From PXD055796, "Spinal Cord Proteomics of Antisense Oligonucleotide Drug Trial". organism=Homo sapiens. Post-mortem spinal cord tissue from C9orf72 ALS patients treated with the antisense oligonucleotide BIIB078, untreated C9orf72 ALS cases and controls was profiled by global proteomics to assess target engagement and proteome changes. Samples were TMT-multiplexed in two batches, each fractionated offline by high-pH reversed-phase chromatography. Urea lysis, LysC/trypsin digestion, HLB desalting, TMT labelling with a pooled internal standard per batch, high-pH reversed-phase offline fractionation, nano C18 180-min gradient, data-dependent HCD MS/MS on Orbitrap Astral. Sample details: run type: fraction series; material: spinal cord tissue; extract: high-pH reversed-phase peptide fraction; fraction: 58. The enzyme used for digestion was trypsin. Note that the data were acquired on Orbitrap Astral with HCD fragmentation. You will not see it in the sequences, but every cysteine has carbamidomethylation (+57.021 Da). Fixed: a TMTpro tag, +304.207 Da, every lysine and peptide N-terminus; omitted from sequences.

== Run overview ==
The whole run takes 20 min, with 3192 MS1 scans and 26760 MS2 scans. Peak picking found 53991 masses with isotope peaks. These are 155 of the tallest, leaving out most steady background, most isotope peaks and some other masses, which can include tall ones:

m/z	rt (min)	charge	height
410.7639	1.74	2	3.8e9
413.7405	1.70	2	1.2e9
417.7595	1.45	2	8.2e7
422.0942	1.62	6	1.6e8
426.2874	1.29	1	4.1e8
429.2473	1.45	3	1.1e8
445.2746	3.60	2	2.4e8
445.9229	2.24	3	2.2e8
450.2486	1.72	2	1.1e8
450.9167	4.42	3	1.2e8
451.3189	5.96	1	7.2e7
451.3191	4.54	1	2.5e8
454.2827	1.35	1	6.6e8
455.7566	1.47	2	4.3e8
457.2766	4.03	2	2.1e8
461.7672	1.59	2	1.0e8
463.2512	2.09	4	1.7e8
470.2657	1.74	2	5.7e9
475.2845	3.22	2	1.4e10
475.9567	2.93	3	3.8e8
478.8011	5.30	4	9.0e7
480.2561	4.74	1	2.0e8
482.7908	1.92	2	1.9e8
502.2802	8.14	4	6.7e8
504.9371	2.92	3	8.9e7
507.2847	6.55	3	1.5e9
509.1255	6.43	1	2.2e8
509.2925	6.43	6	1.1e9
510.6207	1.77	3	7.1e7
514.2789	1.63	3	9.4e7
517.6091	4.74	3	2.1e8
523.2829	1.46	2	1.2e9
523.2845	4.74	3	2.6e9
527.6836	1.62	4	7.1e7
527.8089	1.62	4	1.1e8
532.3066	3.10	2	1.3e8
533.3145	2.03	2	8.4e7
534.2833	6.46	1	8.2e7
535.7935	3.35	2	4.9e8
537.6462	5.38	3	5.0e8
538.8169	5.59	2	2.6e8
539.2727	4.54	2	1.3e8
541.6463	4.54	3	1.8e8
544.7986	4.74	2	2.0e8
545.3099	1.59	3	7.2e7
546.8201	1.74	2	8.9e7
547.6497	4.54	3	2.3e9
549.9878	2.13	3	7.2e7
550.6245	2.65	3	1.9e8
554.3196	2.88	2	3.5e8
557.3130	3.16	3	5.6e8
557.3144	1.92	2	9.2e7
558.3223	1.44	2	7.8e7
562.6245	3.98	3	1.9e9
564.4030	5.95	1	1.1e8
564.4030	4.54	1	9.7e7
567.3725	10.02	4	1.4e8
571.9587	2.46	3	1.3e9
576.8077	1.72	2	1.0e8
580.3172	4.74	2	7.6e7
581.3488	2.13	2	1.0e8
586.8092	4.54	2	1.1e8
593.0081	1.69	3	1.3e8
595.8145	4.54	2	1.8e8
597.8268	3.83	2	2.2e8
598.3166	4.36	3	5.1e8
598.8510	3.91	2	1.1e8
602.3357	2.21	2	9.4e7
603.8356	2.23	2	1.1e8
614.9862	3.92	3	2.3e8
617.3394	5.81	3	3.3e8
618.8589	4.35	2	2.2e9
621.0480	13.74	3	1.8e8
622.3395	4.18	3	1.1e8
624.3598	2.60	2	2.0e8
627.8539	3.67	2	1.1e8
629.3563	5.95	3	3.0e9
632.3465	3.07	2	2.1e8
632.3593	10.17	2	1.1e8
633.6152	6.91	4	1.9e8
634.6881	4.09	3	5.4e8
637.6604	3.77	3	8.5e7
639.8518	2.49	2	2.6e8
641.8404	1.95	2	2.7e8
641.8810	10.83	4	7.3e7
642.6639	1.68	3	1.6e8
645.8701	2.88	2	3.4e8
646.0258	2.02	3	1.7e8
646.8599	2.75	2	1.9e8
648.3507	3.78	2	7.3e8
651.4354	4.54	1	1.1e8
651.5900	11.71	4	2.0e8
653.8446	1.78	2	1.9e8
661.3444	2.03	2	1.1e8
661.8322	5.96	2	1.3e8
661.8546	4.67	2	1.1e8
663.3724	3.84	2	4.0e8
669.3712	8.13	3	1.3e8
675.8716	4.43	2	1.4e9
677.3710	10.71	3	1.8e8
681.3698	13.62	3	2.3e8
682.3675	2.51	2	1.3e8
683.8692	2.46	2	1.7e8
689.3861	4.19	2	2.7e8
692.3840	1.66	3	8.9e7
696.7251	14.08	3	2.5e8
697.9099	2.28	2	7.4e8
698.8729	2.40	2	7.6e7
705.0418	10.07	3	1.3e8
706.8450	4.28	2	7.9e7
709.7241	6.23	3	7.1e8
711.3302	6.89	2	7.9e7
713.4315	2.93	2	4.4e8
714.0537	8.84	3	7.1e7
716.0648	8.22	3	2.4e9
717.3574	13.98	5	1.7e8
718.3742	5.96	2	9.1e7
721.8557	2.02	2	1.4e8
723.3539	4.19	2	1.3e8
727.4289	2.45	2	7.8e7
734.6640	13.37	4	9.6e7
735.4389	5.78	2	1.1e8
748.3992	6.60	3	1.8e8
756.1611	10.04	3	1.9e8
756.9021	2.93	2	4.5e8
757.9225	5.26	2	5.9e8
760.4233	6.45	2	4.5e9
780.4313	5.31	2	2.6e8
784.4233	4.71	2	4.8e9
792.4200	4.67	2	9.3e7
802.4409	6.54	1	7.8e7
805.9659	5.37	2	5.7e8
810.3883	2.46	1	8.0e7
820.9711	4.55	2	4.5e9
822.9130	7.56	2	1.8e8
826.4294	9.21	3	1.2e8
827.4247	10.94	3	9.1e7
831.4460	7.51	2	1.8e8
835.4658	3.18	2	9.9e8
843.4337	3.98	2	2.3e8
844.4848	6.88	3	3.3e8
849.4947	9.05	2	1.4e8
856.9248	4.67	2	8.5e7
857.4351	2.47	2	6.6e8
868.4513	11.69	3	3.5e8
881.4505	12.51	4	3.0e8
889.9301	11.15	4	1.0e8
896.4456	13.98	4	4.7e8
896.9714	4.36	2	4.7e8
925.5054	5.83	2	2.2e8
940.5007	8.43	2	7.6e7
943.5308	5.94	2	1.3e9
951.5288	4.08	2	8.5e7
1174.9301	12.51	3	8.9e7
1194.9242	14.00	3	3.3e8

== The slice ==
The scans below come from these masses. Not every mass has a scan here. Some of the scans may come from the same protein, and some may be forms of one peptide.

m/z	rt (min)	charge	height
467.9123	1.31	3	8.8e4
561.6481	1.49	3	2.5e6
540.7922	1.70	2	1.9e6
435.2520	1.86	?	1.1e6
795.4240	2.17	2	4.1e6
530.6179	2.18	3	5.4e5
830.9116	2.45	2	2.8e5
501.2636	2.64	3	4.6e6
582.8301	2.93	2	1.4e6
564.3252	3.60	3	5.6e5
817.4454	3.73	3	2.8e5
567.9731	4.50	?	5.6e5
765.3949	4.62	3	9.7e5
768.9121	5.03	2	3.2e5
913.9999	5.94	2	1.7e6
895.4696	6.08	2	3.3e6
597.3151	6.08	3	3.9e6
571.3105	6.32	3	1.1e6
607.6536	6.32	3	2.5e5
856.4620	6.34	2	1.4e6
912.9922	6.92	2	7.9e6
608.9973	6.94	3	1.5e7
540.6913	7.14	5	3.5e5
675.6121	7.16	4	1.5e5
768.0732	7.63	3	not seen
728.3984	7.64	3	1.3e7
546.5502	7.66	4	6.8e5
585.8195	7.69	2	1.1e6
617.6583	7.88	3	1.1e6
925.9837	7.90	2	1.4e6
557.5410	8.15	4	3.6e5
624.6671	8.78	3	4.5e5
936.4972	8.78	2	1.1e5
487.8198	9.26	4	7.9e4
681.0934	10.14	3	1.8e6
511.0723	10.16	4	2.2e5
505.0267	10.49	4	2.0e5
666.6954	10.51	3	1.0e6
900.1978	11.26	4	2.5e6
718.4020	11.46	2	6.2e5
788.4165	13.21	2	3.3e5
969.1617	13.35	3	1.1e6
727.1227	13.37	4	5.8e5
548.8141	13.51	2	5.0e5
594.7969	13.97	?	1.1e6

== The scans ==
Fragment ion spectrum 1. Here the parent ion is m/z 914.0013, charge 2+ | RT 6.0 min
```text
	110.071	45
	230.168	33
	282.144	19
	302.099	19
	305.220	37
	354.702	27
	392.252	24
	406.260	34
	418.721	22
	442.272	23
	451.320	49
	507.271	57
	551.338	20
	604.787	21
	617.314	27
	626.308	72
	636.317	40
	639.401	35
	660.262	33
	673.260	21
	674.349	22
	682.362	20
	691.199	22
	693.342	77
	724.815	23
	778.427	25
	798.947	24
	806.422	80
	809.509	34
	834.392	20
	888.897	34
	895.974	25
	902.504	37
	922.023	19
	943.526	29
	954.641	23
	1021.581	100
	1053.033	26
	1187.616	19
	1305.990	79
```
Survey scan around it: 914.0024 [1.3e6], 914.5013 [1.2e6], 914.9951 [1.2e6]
Ranking:
  SDEGLPDGLSTK | 0.99
From: RING finger protein 214 (RNF214, Q8ND24)
Fragment ions:
- internal DEG, 302.099
- b1, 392.252
- y1, 451.320
- b2, 507.271
- b3, 636.317
- y3, 639.401
- b4, 693.342
- a5, 778.427
- b5, 806.422
- y5, 809.509
- y7, 1021.581

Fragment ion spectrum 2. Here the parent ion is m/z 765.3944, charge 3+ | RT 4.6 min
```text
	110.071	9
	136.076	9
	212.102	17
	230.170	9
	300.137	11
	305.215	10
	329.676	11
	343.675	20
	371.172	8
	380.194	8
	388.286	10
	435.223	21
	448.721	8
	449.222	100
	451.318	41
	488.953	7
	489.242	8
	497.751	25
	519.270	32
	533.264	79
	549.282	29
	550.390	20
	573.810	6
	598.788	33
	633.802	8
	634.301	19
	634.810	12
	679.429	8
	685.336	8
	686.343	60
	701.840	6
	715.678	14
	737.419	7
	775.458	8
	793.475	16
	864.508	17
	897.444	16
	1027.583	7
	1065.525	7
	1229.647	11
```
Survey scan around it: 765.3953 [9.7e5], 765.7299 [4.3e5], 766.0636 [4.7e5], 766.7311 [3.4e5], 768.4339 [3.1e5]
Ranking:
  EDHPNPAMAYANEVK | 0.99
From: 5-phosphohydroxy-L-lysine phospho-lyase (PHYKPL, Q8IUZ5)
Fragment ions:
- imm H, 110.071
- imm Y, 136.076
- internal PN, 212.102
- internal PAM, 300.137
- whole tag, 305.215
- b3^2, 343.675
- internal PAMA, 371.172
- internal PNPA, 380.194
- b5^2, 449.222
- y1, 451.318
- b6-NH3^2, 489.242
- b6^2, 497.751
- b7^2, 533.264
- b2, 549.282
- y2, 550.390
- b8^2, 598.788
- b9^2, 634.301
- y3, 679.429
- b3, 686.343
- y4-H2O, 775.458
- y4, 793.475
- y5, 864.508
- b5, 897.444
- y6, 1027.583
- b7, 1065.525
- y8, 1229.647

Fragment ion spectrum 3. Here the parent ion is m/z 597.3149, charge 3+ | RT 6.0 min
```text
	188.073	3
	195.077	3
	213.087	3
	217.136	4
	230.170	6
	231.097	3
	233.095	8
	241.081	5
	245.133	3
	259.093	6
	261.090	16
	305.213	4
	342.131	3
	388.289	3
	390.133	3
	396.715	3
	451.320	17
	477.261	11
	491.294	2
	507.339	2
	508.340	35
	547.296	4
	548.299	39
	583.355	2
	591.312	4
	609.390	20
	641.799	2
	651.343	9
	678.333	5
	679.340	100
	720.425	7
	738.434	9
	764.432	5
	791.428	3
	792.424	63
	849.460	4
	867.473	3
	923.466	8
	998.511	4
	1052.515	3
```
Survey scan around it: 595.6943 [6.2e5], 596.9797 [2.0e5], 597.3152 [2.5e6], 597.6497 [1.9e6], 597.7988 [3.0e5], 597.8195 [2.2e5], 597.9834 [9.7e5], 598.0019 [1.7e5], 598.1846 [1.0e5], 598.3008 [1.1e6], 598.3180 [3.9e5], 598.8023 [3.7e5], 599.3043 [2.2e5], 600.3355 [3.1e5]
Ranking:
  GDAMIMEETGK | 0.99
From: Proliferation-associated protein 2G4 (PA2G4, Q9UQ80)
Fragment ions:
- internal ET-H2O, 213.087
- internal MI-CO, 217.136
- internal ET, 231.097
- internal ME-CO, 233.095
- internal EE-H2O, 241.081
- internal MI, 245.133
- internal EE, 259.093
- internal ME, 261.090
- whole tag, 305.213
- internal MEE, 390.133
- y1, 451.320
- b2, 477.261
- y2, 508.340
- y7-H2O^2, 547.296
- b3, 548.299
- precursor-H2O^3, 591.312
- y3, 609.390
- a4, 651.343
- b4, 679.340
- y4-H2O, 720.425
- y4, 738.434
- a5, 764.432
- b5, 792.424
- y5-H2O, 849.460
- y5, 867.473
- b6, 923.466
- y6, 998.511
- b7, 1052.515

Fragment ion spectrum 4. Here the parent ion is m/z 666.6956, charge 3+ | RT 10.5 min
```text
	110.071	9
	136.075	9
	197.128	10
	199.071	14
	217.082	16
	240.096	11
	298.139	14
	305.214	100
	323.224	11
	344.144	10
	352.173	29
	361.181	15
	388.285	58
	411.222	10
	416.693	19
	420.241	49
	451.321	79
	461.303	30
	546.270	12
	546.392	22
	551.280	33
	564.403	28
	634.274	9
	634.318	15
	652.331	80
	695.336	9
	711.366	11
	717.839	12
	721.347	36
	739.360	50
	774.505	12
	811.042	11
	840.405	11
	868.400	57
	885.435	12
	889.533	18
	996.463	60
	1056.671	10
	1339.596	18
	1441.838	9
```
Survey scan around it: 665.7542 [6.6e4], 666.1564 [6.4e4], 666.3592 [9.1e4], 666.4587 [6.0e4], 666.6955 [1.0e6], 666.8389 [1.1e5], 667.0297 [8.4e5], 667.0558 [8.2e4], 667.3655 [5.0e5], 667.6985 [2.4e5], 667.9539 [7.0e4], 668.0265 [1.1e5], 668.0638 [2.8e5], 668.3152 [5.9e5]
Ranking: unknown

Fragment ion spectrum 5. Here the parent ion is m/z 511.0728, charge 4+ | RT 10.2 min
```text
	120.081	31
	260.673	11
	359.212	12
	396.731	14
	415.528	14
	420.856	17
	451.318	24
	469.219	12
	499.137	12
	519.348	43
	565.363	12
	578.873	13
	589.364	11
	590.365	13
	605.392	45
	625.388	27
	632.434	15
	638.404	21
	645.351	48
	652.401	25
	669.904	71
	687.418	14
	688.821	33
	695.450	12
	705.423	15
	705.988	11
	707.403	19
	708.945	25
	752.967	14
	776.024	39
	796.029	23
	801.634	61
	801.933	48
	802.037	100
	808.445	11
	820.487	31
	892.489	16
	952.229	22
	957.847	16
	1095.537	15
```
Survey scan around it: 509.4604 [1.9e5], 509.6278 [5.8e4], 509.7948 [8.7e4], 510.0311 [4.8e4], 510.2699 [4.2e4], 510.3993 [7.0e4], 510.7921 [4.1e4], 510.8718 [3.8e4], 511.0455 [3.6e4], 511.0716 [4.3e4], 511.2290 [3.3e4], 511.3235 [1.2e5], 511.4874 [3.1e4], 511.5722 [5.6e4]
Ranking:
  TILAVTRPFISSK | 0.65
  TLLAVTRPFISSK | 0.35
From: Protein prune homolog 2 (PRUNE2, Q8WUY3) (or a close relative)
Fragment ions under the best match:
- imm F, 120.081
- y2-H2O^2, 260.673
- y1, 451.318
- b2, 519.348
- b8^2, 578.873
- y3, 625.388
- b3, 632.434
- b9^2, 652.401
- y9^2, 669.904
- y10^2, 705.423
- b10^2, 708.945
- y11-H2O^2, 752.967

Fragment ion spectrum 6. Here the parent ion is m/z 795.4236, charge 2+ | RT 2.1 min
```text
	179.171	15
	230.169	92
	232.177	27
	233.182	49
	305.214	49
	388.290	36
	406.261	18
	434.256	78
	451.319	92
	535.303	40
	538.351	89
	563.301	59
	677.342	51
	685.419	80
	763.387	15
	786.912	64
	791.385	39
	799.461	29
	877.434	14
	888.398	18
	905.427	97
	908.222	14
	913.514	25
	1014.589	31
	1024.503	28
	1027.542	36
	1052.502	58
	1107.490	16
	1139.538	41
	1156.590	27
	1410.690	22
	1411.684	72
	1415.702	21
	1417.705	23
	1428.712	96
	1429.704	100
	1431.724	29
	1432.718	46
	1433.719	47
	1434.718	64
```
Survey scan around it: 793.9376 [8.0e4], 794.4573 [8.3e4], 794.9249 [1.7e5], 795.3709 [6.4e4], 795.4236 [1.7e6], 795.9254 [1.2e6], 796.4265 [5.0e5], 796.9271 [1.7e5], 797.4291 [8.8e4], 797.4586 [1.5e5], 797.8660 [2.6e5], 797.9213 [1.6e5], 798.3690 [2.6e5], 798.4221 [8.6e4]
Ranking:
  EENNNFSK | 0.99
From: Stathmin (STMN1, P16949) (or a close relative)
Fragment ions:
- whole tag, 305.214
- a1, 406.261
- b1, 434.256
- y1, 451.319
- a2, 535.303
- y2, 538.351
- b2, 563.301
- b3, 677.342
- y3, 685.419
- a4, 763.387
- precursor-NH3^2, 786.912
- b4, 791.385
- y4, 799.461
- a5, 877.434
- b5-NH3, 888.398
- b5, 905.427
- a6, 1024.503
- y6, 1027.542
- b6, 1052.502
- y7, 1156.590

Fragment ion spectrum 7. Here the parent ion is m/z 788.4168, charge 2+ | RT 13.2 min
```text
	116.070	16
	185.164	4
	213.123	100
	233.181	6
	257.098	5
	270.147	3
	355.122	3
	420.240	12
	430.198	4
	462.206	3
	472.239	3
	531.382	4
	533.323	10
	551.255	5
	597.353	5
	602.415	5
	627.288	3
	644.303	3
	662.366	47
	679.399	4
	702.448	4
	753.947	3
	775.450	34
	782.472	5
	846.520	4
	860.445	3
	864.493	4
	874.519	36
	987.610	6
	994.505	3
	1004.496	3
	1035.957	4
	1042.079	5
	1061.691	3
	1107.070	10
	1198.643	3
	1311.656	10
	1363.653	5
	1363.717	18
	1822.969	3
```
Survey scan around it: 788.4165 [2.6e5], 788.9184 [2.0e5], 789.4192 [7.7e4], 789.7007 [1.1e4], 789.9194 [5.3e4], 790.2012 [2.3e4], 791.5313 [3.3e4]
Ranking:
  DLEIVLCSEPP | 0.99
From: Calretinin (CALB2, P22676)
Fragment ions:
- y1, 116.070
- y2, 213.123
- b1, 420.240
- b2, 533.323
- b3, 662.366
- b4, 775.450
- a5, 846.520
- b5, 874.519
- b6, 987.610
- b9, 1363.717

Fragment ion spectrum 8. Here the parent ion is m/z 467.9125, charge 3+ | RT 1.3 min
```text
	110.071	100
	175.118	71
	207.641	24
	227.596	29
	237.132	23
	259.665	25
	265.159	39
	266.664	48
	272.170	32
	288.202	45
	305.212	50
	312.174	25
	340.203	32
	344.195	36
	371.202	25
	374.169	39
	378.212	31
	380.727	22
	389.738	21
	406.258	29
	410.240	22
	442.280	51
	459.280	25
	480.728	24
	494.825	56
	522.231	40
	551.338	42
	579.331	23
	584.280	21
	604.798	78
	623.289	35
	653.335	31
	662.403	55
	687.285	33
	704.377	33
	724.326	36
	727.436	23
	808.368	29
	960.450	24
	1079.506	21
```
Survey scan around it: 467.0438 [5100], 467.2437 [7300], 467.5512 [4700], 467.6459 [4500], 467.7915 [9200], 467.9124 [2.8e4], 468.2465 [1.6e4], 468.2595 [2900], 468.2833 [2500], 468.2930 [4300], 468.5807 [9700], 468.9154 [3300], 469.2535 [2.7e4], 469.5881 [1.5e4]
Ranking:
  HHVTTMSER | 0.99
From: Dystonin (DST, Q03001)
Fragment ions:
- imm H, 110.071
- y1, 175.118
- whole tag, 305.212
- y3-NH3, 374.169
- b1, 442.280
- y8^2, 480.728
- y4, 522.231
- a2, 551.338
- b2, 579.331
- y5, 623.289
- y6, 724.326
- y8, 960.450

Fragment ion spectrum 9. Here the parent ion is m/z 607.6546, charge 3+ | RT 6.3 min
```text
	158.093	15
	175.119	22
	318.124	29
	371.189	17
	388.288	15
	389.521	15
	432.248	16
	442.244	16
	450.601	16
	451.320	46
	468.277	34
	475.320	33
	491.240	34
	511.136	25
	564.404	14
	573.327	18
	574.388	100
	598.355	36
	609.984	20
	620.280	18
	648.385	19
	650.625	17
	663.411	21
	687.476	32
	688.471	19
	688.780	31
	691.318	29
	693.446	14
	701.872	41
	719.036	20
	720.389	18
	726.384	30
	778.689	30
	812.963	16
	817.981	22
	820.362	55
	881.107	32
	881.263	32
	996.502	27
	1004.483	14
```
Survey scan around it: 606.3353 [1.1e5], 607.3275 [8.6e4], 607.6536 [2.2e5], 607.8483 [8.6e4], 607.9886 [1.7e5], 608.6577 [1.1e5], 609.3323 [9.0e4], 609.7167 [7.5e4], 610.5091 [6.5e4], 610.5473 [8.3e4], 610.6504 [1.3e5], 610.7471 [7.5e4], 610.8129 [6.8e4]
Ranking:
  GLVLDQAEAEGVCR | 0.99
From: Calcyphosin (CAPS, Q13938)
Fragment ions:
- y1-NH3, 158.093
- y1, 175.119
- y2-NH3, 318.124
- b2, 475.320
- y4, 491.240
- b3, 574.388
- y5, 620.280
- b4, 687.476
- y6, 691.318
- y7, 820.362

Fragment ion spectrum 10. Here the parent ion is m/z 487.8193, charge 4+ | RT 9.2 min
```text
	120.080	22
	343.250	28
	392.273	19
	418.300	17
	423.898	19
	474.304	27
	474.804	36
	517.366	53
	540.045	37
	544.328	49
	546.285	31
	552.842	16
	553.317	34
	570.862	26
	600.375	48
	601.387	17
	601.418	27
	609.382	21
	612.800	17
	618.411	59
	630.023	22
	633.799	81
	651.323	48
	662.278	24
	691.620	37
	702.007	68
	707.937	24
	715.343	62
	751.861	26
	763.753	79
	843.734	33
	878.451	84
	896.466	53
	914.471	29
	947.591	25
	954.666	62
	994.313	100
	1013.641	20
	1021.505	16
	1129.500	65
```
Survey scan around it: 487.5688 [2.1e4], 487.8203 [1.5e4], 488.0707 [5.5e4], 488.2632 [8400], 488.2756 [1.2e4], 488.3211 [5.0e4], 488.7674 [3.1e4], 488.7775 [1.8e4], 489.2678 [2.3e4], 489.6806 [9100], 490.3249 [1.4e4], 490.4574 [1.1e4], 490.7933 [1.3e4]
Ranking:
  LVTIIRSGVKPR as its M+1 isotope | 0.30
From: Serine/threonine-protein kinase DCLK1 (DCLK1, O15075) (or a close relative), if the peptide is right
Fragment ions:
- b1, 418.300
- y6^2, 474.304
- y6^2 iso1, 474.804
- b2, 517.366
- y8-NH3^2, 600.375
- b3, 618.411
- y6, 947.591

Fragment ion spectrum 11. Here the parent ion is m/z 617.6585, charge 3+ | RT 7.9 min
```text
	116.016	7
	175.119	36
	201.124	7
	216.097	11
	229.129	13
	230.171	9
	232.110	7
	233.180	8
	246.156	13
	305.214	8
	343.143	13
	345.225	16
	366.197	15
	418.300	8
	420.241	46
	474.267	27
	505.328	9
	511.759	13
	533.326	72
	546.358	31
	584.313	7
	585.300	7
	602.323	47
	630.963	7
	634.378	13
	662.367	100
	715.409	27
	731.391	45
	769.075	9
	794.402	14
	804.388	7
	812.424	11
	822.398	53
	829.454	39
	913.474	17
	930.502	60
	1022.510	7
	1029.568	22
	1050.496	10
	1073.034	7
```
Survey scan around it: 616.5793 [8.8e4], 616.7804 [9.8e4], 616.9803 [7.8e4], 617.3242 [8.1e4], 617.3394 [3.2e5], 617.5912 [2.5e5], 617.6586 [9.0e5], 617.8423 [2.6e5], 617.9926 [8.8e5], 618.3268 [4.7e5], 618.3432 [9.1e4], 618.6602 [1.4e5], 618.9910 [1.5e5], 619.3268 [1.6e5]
Ranking:
  DLECVTNLQEVAR | 0.99
From: Lysosomal protective protein (CTSA, P10619)
Fragment ions:
- y1, 175.119
- internal VT, 201.124
- internal TN, 216.097
- y2-NH3, 229.129
- y2, 246.156
- whole tag, 305.214
- y3, 345.225
- b1, 420.241
- y4, 474.267
- a2, 505.328
- b2, 533.326
- y5-H2O, 584.313
- y5-NH3, 585.300
- y5, 602.323
- a3, 634.378
- b3, 662.367
- y6, 715.409
- a4, 794.402
- b4-H2O, 804.388
- y7-NH3, 812.424
- b4, 822.398
- y7, 829.454
- y8-NH3, 913.474
- y8, 930.502
- b6, 1022.510
- y9, 1029.568

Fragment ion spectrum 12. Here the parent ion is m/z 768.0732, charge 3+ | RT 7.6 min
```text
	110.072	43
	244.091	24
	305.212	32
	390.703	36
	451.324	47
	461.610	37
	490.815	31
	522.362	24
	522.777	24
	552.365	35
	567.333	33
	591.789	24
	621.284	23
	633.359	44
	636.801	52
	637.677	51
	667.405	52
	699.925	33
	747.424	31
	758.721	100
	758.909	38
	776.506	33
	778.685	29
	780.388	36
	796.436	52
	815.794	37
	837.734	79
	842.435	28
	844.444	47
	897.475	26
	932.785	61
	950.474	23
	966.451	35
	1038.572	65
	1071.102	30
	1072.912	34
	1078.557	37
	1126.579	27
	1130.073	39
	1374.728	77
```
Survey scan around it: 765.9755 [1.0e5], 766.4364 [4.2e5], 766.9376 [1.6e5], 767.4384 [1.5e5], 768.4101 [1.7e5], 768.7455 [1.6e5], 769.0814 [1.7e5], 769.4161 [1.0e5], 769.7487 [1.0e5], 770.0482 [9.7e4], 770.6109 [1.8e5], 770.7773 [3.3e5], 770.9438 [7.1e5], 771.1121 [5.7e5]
Ranking:
  GDVGM(+15.99)AGVAIDTVEDTK | 0.90
From: Methylmalonyl-CoA mutase, mitochondrial (MMUT, P22033)
Fragment ions:
- y1, 451.324
- y2, 552.365
- b4, 633.359
- y3, 667.405
- b5, 780.388
- y4, 796.436
- b9, 1078.557

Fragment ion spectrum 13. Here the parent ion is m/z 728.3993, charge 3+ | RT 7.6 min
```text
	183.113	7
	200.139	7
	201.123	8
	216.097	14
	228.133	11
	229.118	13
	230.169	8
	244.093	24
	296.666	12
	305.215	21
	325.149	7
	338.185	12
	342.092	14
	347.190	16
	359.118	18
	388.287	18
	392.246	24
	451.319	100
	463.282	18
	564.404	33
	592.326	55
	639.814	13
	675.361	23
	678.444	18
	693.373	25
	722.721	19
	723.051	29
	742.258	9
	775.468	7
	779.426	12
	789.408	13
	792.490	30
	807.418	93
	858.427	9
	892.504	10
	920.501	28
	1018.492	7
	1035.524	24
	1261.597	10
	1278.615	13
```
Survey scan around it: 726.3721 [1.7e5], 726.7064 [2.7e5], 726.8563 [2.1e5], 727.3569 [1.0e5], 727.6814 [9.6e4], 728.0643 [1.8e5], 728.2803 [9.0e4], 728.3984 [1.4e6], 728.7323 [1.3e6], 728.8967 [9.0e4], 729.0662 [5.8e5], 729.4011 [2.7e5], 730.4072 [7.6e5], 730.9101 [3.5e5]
Ranking:
  SAETNIDQDINNLK | 0.99
From: Dystonin (DST, Q03001)
Fragment ions:
- internal NI-CO, 200.139
- internal ID-CO, 201.123
- internal TN, 216.097
- internal NI, 228.133
- internal ID, 229.118
- internal DQ, 244.093
- whole tag, 305.215
- internal DQD, 359.118
- b1, 392.246
- y1, 451.319
- b2, 463.282
- y2, 564.404
- b3, 592.326
- b4-H2O, 675.361
- y3, 678.444
- b4, 693.373
- precursor-NH3^3, 722.721
- precursor-NH3^3 iso1, 723.051
- y4-NH3, 775.468
- a5, 779.426
- b5-H2O, 789.408
- y4, 792.490
- b5, 807.418
- a6, 892.504
- b6, 920.501
- b7-NH3, 1018.492
- b7, 1035.524
- b9-NH3, 1261.597
- b9, 1278.615

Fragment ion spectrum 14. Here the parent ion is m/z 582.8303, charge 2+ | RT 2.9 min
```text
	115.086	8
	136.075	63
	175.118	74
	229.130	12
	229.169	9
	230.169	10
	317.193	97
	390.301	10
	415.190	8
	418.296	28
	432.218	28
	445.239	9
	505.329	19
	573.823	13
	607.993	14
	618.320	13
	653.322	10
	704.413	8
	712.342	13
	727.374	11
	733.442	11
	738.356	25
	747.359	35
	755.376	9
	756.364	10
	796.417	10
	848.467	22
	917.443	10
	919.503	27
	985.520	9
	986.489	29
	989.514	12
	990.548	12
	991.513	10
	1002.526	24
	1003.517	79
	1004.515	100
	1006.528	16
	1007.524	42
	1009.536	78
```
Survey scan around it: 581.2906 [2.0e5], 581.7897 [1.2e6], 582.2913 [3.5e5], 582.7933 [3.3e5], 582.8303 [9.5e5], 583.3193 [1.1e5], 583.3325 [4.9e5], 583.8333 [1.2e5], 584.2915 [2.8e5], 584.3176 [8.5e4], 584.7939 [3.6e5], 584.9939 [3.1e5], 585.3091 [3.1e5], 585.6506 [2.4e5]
Ranking:
  LSVEDAAR | 0.99
From: Catalase (CAT, P04040)
Fragment ions:
- y1, 175.118
- y2-NH3, 229.130
- y3, 317.193
- a1, 390.301
- y4-NH3, 415.190
- b1, 418.296
- y4, 432.218
- b2, 505.329
- precursor-H2O^2, 573.823
- b4, 733.442
- y7, 747.359
- b5, 848.467
- b6, 919.503
- b7, 990.548

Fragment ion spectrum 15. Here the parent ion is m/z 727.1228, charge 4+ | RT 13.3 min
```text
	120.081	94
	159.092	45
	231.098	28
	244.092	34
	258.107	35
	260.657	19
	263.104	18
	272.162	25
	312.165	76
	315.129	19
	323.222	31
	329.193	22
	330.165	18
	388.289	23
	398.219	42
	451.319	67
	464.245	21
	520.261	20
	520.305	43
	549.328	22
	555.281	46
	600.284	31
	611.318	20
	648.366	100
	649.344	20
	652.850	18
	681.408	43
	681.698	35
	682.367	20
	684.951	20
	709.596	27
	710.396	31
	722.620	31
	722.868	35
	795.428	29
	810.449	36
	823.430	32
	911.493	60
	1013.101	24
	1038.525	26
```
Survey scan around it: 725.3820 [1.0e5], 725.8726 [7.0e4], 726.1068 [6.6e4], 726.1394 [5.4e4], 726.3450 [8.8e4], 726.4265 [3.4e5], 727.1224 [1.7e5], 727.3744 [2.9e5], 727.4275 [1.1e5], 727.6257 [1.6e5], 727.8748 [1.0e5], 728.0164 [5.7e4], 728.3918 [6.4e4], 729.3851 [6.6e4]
Ranking:
  SQQFDQAADAELSWITETEK | 0.90
From: Dystonin (DST, Q03001)
Fragment ions:
- imm F, 120.081
- imm W, 159.092
- internal TE, 231.098
- internal DQ, 244.092
- internal AAD, 258.107
- internal FD, 263.104
- internal DQA, 315.129
- internal ELS, 330.165
- y1, 451.319
- b2, 520.305
- b3, 648.366
- y8^2, 649.344
- y3, 681.408
- precursor-H2O^4, 722.620
- precursor-NH3^4, 722.868
- b4, 795.428
- y4, 810.449
- y5, 911.493
- b6, 1038.525

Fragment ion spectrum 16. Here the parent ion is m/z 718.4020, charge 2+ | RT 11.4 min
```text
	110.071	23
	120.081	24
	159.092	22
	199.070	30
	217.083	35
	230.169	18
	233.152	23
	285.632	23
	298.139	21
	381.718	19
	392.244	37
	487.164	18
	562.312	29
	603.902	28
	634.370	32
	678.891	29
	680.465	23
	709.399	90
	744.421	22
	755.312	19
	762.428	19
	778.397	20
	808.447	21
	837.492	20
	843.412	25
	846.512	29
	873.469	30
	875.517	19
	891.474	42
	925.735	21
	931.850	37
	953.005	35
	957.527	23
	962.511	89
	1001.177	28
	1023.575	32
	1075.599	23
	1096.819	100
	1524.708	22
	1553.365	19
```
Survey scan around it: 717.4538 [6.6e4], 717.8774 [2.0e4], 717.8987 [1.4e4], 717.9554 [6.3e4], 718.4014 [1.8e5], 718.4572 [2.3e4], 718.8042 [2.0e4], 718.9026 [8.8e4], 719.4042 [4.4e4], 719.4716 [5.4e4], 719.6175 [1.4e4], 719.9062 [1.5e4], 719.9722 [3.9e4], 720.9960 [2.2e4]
Ranking:
  EQLSEALQTI | 0.99
From: Dystonin (DST, Q03001)
Fragment ions:
- y2, 233.152
- b2, 562.312
- precursor-H2O^2, 709.399
- b4-H2O, 744.421
- b4, 762.428
- b5-H2O, 873.469
- b5, 891.474
- b6, 962.511
- b7, 1075.599

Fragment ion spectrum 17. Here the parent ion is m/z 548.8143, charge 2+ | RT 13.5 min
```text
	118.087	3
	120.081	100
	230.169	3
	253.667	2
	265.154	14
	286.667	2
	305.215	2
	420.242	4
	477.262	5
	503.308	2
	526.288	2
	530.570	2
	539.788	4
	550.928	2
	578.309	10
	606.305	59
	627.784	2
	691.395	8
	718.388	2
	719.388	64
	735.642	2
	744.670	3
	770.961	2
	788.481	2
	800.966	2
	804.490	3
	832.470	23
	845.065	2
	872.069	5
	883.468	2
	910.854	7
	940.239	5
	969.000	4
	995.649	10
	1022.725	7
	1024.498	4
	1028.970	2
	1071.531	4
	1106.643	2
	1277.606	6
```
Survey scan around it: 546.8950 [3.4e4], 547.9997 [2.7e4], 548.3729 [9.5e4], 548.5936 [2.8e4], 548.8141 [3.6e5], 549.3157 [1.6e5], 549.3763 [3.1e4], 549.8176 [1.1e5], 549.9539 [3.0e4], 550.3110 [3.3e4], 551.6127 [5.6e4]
Ranking:
  DGELLFV | 0.99
From: Calpain-2 catalytic subunit (CAPN2, P17655)
Fragment ions:
- y1, 118.087
- imm F, 120.081
- y2, 265.154
- whole tag, 305.215
- b1, 420.242
- b2, 477.262
- a3, 578.309
- b3, 606.305
- a4, 691.395
- b4, 719.388
- b5, 832.470

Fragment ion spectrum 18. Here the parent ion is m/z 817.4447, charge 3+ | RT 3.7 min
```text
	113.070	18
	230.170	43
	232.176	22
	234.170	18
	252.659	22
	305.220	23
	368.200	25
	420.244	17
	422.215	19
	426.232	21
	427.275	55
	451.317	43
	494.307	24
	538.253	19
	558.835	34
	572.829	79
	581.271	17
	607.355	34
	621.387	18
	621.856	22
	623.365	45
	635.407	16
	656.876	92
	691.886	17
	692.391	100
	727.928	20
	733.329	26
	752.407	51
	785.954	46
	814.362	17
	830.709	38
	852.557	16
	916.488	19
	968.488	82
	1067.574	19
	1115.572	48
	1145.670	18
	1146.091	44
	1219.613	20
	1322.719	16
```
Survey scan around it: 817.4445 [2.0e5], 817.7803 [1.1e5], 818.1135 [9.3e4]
Ranking:
  DKYEPAAVSEQ(+0.98)GDK | 0.99
From: Sodium/potassium-transporting ATPase subunit alpha-1 (ATP1A1, P05023)
Fragment ions:
- y4-NH3^2, 368.200
- b1, 420.244
- internal PAAVS, 426.232
- y1, 451.317
- b4^2, 572.829
- y3, 623.365
- b6^2, 656.876
- b7^2, 692.391
- y4, 752.407
- b2, 852.557
- y6, 968.488
- y7, 1067.574

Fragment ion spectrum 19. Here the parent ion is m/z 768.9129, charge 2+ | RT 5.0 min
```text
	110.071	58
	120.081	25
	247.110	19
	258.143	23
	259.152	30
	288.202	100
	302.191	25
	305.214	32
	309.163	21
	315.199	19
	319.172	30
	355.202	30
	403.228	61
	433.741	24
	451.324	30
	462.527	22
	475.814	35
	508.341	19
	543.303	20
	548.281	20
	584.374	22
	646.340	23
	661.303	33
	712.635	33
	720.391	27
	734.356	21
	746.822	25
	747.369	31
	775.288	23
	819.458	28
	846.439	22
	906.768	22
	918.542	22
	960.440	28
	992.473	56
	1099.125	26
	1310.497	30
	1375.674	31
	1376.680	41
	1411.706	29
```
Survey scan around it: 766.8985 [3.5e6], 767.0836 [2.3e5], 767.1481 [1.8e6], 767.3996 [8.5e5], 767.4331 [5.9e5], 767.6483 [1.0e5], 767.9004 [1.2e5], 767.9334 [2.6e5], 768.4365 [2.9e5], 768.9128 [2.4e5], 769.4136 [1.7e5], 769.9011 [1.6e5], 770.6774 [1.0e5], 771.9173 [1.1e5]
Ranking:
  SGDGVVTVDDLR | 0.90
From: Calcyphosin (CAPS, Q13938)
Fragment ions:
- y2, 288.202
- whole tag, 305.214
- y3, 403.228
- b5, 720.391
- b6, 819.458

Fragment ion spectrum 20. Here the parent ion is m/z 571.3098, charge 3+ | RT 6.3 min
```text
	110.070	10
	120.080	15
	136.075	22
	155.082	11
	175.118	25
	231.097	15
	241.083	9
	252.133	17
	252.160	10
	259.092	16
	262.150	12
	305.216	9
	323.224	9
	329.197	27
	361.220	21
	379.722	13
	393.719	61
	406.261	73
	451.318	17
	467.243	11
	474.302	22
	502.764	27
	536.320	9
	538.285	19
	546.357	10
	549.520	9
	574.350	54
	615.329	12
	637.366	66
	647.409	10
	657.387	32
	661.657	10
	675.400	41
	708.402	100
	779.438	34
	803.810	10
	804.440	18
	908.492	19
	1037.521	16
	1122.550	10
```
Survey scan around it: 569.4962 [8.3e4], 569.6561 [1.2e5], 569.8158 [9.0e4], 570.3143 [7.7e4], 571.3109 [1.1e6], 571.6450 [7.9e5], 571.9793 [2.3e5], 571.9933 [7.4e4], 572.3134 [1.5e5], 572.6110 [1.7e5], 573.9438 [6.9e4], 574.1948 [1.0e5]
Ranking:
  TPATEEAAYLVSR | 0.99
From: 5-phosphohydroxy-L-lysine phospho-lyase (PHYKPL, Q8IUZ5)
Fragment ions:
- imm Y, 136.075
- y1, 175.118
- internal TE, 231.097
- internal EE-H2O, 241.083
- internal EE, 259.092
- y2, 262.150
- whole tag, 305.216
- y3, 361.220
- b1, 406.261
- y4, 474.302
- a3, 546.357
- b3, 574.350
- y5, 637.366
- b4-H2O, 657.387
- b4, 675.400
- y6, 708.402
- y7, 779.438
- b5, 804.440
- y9, 1037.521

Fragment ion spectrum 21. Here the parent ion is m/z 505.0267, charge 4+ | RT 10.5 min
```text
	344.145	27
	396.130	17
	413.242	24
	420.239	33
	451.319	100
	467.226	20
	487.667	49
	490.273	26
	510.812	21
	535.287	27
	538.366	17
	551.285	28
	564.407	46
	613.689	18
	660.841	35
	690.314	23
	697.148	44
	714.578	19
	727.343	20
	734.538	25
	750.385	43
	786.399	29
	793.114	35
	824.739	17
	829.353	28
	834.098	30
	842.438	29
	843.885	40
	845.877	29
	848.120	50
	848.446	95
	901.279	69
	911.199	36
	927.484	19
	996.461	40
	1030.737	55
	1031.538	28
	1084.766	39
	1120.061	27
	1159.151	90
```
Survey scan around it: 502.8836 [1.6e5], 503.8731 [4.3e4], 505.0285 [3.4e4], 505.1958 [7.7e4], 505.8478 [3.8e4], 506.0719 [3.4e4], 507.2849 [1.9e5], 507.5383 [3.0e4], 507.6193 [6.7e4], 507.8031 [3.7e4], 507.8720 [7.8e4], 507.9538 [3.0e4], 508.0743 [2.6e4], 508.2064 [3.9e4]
Ranking:
  DMTSEQLDDILK as its M+1 isotope | 0.75
From: Sodium/potassium-transporting ATPase subunit alpha-1 (ATP1A1, P05023), if the peptide is right
Fragment ions:
- b1, 420.239
- y1, 451.319
- y6^2, 510.812
- b2, 551.285
- y2, 564.407
- b6, 996.461

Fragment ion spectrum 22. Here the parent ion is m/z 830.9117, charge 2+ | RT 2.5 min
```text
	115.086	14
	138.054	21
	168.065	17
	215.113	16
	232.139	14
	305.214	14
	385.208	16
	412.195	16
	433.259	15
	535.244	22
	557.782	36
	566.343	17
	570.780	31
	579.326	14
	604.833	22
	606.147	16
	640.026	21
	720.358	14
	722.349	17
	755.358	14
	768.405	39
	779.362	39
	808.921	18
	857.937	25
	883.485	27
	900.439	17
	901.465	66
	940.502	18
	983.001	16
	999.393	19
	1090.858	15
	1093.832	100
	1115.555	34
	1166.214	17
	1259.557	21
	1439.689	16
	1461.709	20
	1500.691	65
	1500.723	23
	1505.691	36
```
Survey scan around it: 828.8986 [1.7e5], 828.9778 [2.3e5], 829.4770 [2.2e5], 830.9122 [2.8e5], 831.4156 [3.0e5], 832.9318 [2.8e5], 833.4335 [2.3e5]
Ranking: unknown

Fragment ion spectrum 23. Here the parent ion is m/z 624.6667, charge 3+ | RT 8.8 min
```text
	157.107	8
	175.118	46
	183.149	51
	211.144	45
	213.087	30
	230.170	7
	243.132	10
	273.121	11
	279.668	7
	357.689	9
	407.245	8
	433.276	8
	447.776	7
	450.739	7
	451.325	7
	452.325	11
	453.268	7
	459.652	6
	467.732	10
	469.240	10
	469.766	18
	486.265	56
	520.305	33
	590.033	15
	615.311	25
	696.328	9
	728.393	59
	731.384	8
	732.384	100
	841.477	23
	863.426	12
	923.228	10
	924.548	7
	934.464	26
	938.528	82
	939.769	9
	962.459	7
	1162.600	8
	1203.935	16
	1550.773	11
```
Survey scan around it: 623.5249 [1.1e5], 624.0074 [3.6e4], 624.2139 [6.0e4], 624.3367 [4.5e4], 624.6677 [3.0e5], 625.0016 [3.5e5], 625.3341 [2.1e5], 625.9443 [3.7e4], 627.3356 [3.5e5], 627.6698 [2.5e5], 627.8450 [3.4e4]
Ranking:
  GASPDMAPILEPVDR | 0.99
From: Protein prune homolog 2 (PRUNE2, Q8WUY3)
Fragment ions:
- y1-H2O, 157.107
- y1, 175.118
- internal PI-CO, 183.149
- internal PI, 211.144
- internal PD, 213.087
- internal LE, 243.132
- y2-NH3, 273.121
- b2, 433.276
- internal PILE, 453.268
- y4-NH3, 469.240
- y8^2, 469.766
- y4, 486.265
- b3, 520.305
- y5, 615.311
- y6, 728.393
- b5, 732.384
- y7, 841.477
- b6, 863.426
- b7, 934.464
- y8, 938.528

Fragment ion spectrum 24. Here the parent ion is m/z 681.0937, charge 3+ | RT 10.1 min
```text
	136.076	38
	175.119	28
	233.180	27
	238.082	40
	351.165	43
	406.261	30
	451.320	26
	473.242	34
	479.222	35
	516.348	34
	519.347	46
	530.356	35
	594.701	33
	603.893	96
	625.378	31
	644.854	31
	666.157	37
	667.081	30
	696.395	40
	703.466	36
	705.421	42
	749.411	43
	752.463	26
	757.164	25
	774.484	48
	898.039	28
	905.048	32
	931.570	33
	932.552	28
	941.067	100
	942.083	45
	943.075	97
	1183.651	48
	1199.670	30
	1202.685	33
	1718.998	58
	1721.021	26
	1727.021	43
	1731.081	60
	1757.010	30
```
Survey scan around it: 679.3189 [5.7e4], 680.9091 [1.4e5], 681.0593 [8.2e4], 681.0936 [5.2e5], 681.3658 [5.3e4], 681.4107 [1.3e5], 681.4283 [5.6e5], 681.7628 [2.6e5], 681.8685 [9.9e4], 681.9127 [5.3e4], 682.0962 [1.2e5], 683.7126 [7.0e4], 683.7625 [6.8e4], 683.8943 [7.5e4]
Ranking:
  TILAVTRPFISSK | 0.65
  TLLAVTRPFISSK | 0.35
From: Protein prune homolog 2 (PRUNE2, Q8WUY3) (or a close relative)
Fragment ions under the best match:
- b1, 406.261
- y1, 451.320
- b2, 519.347
- y3, 625.378
- b4, 703.466
- y10^2, 705.421
- b11^2, 752.463

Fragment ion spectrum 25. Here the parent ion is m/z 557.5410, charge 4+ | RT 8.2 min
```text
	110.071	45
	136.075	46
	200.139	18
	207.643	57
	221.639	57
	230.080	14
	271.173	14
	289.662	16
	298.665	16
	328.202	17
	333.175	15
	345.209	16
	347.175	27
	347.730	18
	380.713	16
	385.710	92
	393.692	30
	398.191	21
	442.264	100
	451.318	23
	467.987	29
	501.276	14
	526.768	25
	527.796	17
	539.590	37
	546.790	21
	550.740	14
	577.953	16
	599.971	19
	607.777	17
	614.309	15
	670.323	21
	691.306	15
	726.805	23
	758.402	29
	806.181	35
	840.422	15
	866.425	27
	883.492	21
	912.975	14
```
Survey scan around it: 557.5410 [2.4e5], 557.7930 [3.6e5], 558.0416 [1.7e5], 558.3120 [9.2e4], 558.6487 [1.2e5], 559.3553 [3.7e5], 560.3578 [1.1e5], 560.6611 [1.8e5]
Ranking:
  HVNDLYEDLRDGHNLI | 0.70
From: Dystonin (DST, Q03001), if the peptide is right
Fragment ions:
- imm H, 110.071
- imm Y, 136.075
- b1^2, 221.639
- b2^2, 271.173
- b3^2, 328.202
- b4^2, 385.710
- b1, 442.264
- y9^2, 526.768
- b12^3, 577.953
- b12^2, 866.425
- b5, 883.492

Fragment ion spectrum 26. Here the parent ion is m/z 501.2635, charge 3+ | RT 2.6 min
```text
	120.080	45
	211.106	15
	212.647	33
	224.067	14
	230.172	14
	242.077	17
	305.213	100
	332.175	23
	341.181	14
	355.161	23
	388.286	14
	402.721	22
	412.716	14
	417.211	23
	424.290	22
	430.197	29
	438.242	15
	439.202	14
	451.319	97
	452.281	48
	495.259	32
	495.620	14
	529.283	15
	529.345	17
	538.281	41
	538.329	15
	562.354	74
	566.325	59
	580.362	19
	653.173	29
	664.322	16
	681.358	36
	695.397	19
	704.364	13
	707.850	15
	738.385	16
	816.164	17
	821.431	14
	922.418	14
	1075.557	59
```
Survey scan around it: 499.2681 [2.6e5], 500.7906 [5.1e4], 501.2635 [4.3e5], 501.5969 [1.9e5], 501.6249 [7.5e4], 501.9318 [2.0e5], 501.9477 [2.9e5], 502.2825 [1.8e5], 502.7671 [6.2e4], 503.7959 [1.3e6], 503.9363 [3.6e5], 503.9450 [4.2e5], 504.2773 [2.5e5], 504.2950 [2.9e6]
Ranking:
  FNDGS(-18.01)DEK | 0.80
  FNDGSD(-18.01)EK | 0.10
From: ATP synthase F(1) complex subunit alpha, mitochondrial (ATP5F1A, P25705)
Fragment ions under the best match:
- imm F, 120.080
- internal DGS(-18.01)-H2O, 224.067
- internal DGS(-18.01), 242.077
- whole tag, 305.213
- a1, 424.290
- y1, 451.319
- b1, 452.281
- precursor-H2O^3, 495.259
- a2, 538.329
- y2-H2O, 562.354
- b2, 566.325
- y2, 580.362
- b3-NH3, 664.322
- b3, 681.358
- y3, 695.397
- y5, 821.431
- b6, 922.418

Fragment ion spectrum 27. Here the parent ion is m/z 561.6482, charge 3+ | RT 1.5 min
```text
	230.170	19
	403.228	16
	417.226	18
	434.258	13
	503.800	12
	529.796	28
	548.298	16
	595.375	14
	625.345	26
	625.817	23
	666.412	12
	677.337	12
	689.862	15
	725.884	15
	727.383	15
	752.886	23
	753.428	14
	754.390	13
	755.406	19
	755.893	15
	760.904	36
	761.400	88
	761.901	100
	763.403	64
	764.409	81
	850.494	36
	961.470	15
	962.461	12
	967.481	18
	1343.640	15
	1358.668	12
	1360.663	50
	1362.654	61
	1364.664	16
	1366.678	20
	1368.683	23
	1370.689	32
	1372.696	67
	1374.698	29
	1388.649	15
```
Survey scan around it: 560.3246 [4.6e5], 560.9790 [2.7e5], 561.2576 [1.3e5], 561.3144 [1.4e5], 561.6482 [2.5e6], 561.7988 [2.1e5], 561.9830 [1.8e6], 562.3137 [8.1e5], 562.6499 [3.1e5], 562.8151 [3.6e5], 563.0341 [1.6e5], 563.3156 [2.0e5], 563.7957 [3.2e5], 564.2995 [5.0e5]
Ranking:
  ENERPSAGSK | 0.99
From: Signal recognition particle subunit SRP68 (SRP68, Q9UHB9)
Fragment ions:
- b4^2, 417.226
- b1, 434.258
- y7^2, 503.800
- b2, 548.298
- y3, 595.375
- y9^2, 625.345
- y4, 666.412
- b3, 677.337
- y6, 850.494

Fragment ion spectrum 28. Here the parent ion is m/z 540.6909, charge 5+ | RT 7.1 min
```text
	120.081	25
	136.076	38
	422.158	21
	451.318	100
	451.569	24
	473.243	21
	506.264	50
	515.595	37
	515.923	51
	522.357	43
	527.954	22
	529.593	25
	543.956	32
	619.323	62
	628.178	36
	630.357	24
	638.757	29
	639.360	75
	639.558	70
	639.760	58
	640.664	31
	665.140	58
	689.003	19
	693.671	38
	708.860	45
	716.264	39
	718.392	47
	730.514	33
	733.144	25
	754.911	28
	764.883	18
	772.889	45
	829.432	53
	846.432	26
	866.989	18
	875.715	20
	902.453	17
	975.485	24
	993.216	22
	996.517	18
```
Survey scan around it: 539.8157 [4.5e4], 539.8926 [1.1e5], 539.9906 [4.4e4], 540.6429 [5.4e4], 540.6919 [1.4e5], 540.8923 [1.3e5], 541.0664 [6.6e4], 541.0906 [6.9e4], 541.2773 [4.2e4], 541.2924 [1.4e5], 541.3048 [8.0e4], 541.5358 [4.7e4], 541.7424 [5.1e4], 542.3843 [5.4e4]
Ranking:
  NAEFDRHEIQIYEEVAK | 0.90
From: Protein PALS2 (PALS2, Q9NZW5)
Fragment ions:
- imm F, 120.081
- imm Y, 136.076
- y1, 451.318
- b10^3, 515.595
- y2, 522.357
- b14^3, 693.671
- b9^2, 708.860
- y10-NH3^2, 754.911
- b10^2, 772.889
- b11^2, 829.432
- b12-NH3^2, 902.453
- b13^2, 975.485

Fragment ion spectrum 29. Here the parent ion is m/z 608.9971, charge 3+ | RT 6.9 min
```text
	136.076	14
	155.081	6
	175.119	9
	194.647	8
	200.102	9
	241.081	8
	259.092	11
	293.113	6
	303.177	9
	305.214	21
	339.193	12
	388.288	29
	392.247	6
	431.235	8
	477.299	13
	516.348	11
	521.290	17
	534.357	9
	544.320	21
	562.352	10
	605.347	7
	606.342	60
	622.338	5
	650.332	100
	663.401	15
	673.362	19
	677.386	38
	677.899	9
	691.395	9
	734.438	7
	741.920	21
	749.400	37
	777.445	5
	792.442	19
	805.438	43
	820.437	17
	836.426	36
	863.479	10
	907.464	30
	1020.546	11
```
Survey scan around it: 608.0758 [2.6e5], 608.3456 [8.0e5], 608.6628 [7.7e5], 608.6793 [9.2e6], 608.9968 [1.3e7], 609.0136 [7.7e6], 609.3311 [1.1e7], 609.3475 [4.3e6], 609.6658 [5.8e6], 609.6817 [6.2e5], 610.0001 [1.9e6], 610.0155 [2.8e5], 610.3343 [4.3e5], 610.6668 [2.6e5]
Ranking:
  TAEAQLAYELQGAR | 0.99
From: Flotillin-2 (FLOT2, Q14254)
Fragment ions:
- imm Y, 136.076
- y1, 175.119
- internal AQ, 200.102
- internal YE, 293.113
- y3, 303.177
- whole tag, 305.214
- y4, 431.235
- b2, 477.299
- y5, 544.320
- b3, 606.342
- y6, 673.362
- a5, 777.445
- b5, 805.438
- y7, 836.426
- y8, 907.464
- y9, 1020.546

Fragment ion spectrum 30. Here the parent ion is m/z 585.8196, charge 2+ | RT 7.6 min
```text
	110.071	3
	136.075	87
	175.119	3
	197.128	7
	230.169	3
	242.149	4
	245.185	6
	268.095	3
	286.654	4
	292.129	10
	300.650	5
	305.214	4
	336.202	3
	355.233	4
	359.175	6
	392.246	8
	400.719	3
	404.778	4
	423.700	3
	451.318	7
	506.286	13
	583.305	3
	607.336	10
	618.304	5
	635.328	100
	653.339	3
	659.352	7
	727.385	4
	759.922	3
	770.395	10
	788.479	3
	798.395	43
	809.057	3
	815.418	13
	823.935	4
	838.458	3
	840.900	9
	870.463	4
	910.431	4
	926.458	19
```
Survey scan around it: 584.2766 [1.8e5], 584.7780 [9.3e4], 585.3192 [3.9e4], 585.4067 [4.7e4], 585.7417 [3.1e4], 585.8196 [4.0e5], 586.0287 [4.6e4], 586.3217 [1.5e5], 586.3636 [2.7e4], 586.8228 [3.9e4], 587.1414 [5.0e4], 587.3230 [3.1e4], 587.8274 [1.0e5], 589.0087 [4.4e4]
Ranking:
  SNEYQLI | 0.90
From: Guanine nucleotide-binding protein G(s) subunit alpha isoforms short (GNAS, P63092) (or a close relative)
Fragment ions:
- imm Y, 136.075
- internal QL, 242.149
- y2, 245.185
- internal YQ, 292.129
- whole tag, 305.214
- y3-H2O, 355.233
- b1, 392.246
- b2, 506.286
- a3, 607.336
- b3-NH3, 618.304
- b3, 635.328
- a4, 770.395
- b4, 798.395
- b5, 926.458

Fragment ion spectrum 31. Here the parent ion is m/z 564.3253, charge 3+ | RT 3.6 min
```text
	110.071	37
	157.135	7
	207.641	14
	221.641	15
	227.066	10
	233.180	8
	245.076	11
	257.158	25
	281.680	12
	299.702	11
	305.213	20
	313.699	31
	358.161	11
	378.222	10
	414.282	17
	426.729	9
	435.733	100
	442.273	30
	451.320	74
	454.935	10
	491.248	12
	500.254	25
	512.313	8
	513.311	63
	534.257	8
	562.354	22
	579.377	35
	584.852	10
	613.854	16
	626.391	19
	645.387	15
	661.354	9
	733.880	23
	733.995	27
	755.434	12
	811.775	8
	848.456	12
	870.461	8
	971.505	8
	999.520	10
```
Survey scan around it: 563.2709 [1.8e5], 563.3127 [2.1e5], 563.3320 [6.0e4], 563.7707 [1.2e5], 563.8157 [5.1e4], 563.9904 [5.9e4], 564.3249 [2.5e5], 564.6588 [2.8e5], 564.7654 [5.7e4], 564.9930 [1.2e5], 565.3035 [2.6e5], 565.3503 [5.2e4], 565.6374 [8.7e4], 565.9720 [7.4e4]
Ranking:
  HALEDELQK | 0.99
From: Dystonin (DST, Q03001)
Fragment ions:
- imm H, 110.071
- b1^2, 221.641
- internal ED-H2O, 227.066
- internal ED, 245.076
- b2^2, 257.158
- y2-NH3^2, 281.680
- whole tag, 305.213
- b3^2, 313.699
- internal LED, 358.161
- b4^2, 378.222
- a1, 414.282
- b5-H2O^2, 426.729
- b5^2, 435.733
- b1, 442.273
- y1, 451.320
- b6-H2O^2, 491.248
- b6^2, 500.254
- b2, 513.311
- y2-NH3, 562.354
- y2, 579.377
- b3, 626.391
- b4, 755.434
- b5, 870.461

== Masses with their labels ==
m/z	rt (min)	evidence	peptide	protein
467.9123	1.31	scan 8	HHVTTMSER	DST
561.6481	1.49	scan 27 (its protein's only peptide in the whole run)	ENERPSAGSK	SRP68 (rests on one peptide)
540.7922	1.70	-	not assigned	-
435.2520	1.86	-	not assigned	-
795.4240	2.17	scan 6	EENNNFSK	STMN1 (or a close relative)
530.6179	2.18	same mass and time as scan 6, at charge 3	EENNNFSK	STMN1 (or a close relative)
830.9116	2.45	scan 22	not assigned	-
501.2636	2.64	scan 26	FNDGS(-18.01)DEK (site uncertain)	ATP5F1A
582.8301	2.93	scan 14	LSVEDAAR	CAT
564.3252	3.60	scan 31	HALEDELQK	DST
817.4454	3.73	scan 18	DKYEPAAVSEQ(+0.98)GDK	ATP1A1
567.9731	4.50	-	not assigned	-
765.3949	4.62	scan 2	EDHPNPAMAYANEVK	PHYKPL
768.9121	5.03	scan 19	SGDGVVTVDDLR	CAPS
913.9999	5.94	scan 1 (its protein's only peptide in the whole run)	SDEGLPDGLSTK	RNF214 (rests on one peptide)
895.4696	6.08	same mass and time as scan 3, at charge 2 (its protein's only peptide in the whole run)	GDAMIMEETGK	PA2G4 (rests on one peptide)
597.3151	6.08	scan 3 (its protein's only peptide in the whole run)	GDAMIMEETGK	PA2G4 (rests on one peptide)
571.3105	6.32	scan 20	TPATEEAAYLVSR	PHYKPL
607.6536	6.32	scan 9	GLVLDQAEAEGVCR	CAPS
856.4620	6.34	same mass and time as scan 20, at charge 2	TPATEEAAYLVSR	PHYKPL
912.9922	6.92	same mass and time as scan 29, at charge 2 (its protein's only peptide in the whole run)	TAEAQLAYELQGAR	FLOT2 (rests on one peptide)
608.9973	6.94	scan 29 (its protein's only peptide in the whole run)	TAEAQLAYELQGAR	FLOT2 (rests on one peptide)
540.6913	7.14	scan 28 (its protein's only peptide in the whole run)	NAEFDRHEIQIYEEVAK	PALS2 (rests on one peptide)
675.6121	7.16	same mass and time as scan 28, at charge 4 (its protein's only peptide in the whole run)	NAEFDRHEIQIYEEVAK	PALS2 (rests on one peptide)
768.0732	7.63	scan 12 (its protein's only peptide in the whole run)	GDVGM(+15.99)AGVAIDTVEDTK	MMUT (rests on one peptide)
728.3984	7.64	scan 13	SAETNIDQDINNLK	DST
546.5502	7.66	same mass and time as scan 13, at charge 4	SAETNIDQDINNLK	DST
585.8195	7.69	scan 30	SNEYQLI	GNAS (or a close relative)
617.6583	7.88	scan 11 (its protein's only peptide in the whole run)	DLECVTNLQEVAR	CTSA (rests on one peptide)
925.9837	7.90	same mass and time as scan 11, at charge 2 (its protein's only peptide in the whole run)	DLECVTNLQEVAR	CTSA (rests on one peptide)
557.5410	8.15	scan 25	HVNDLYEDLRDGHNLI (uncertain)	DST, if the peptide is right
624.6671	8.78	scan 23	GASPDMAPILEPVDR	PRUNE2
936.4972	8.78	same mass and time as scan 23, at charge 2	GASPDMAPILEPVDR	PRUNE2
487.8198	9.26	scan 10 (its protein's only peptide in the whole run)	LVTIIRSGVKPR as its M+1 isotope (only a guess)	DCLK1 (or a close relative), if the peptide is right (rests on one peptide)
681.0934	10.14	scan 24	TILAVTRPFISSK (I or L uncertain)	PRUNE2 (or a close relative)
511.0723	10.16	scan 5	TILAVTRPFISSK (I or L uncertain)	PRUNE2 (or a close relative)
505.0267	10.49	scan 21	DMTSEQLDDILK as its M+1 isotope (uncertain)	ATP1A1, if the peptide is right
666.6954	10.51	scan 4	not assigned	-
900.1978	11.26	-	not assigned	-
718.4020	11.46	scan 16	EQLSEALQTI	DST
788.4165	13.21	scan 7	DLEIVLCSEPP	CALB2
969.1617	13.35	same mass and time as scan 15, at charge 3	SQQFDQAADAELSWITETEK	DST
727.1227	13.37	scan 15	SQQFDQAADAELSWITETEK	DST
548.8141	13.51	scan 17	DGELLFV	CAPN2
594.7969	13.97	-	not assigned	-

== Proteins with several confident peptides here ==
- Scans 2 and 20: 2 peptides of 5-phosphohydroxy-L-lysine phospho-lyase (PHYKPL, Q8IUZ5). These scans cover residues 180-194 and 379-391 of its 450 residues.
- Scans 5, 23 and 24: 2 peptides of Protein prune homolog 2 (PRUNE2, Q8WUY3). These scans cover residues 2209-2223 and 3007-3019 of its 3088 residues. 1 of the peptides could also come from a close relative.
- Scans 8, 13, 15, 16 and 31: 5 peptides of Dystonin (DST, Q03001). These scans cover residues 289-297, 1230-1238, 1486-1495, 5830-5849 and 6560-6573 of its 7570 residues. Scan 25 may belong here too.
- Scans 9 and 19: 2 peptides of Calcyphosin (CAPS, Q13938). These scans cover residues 140-153 and 194-205 of its 275 residues.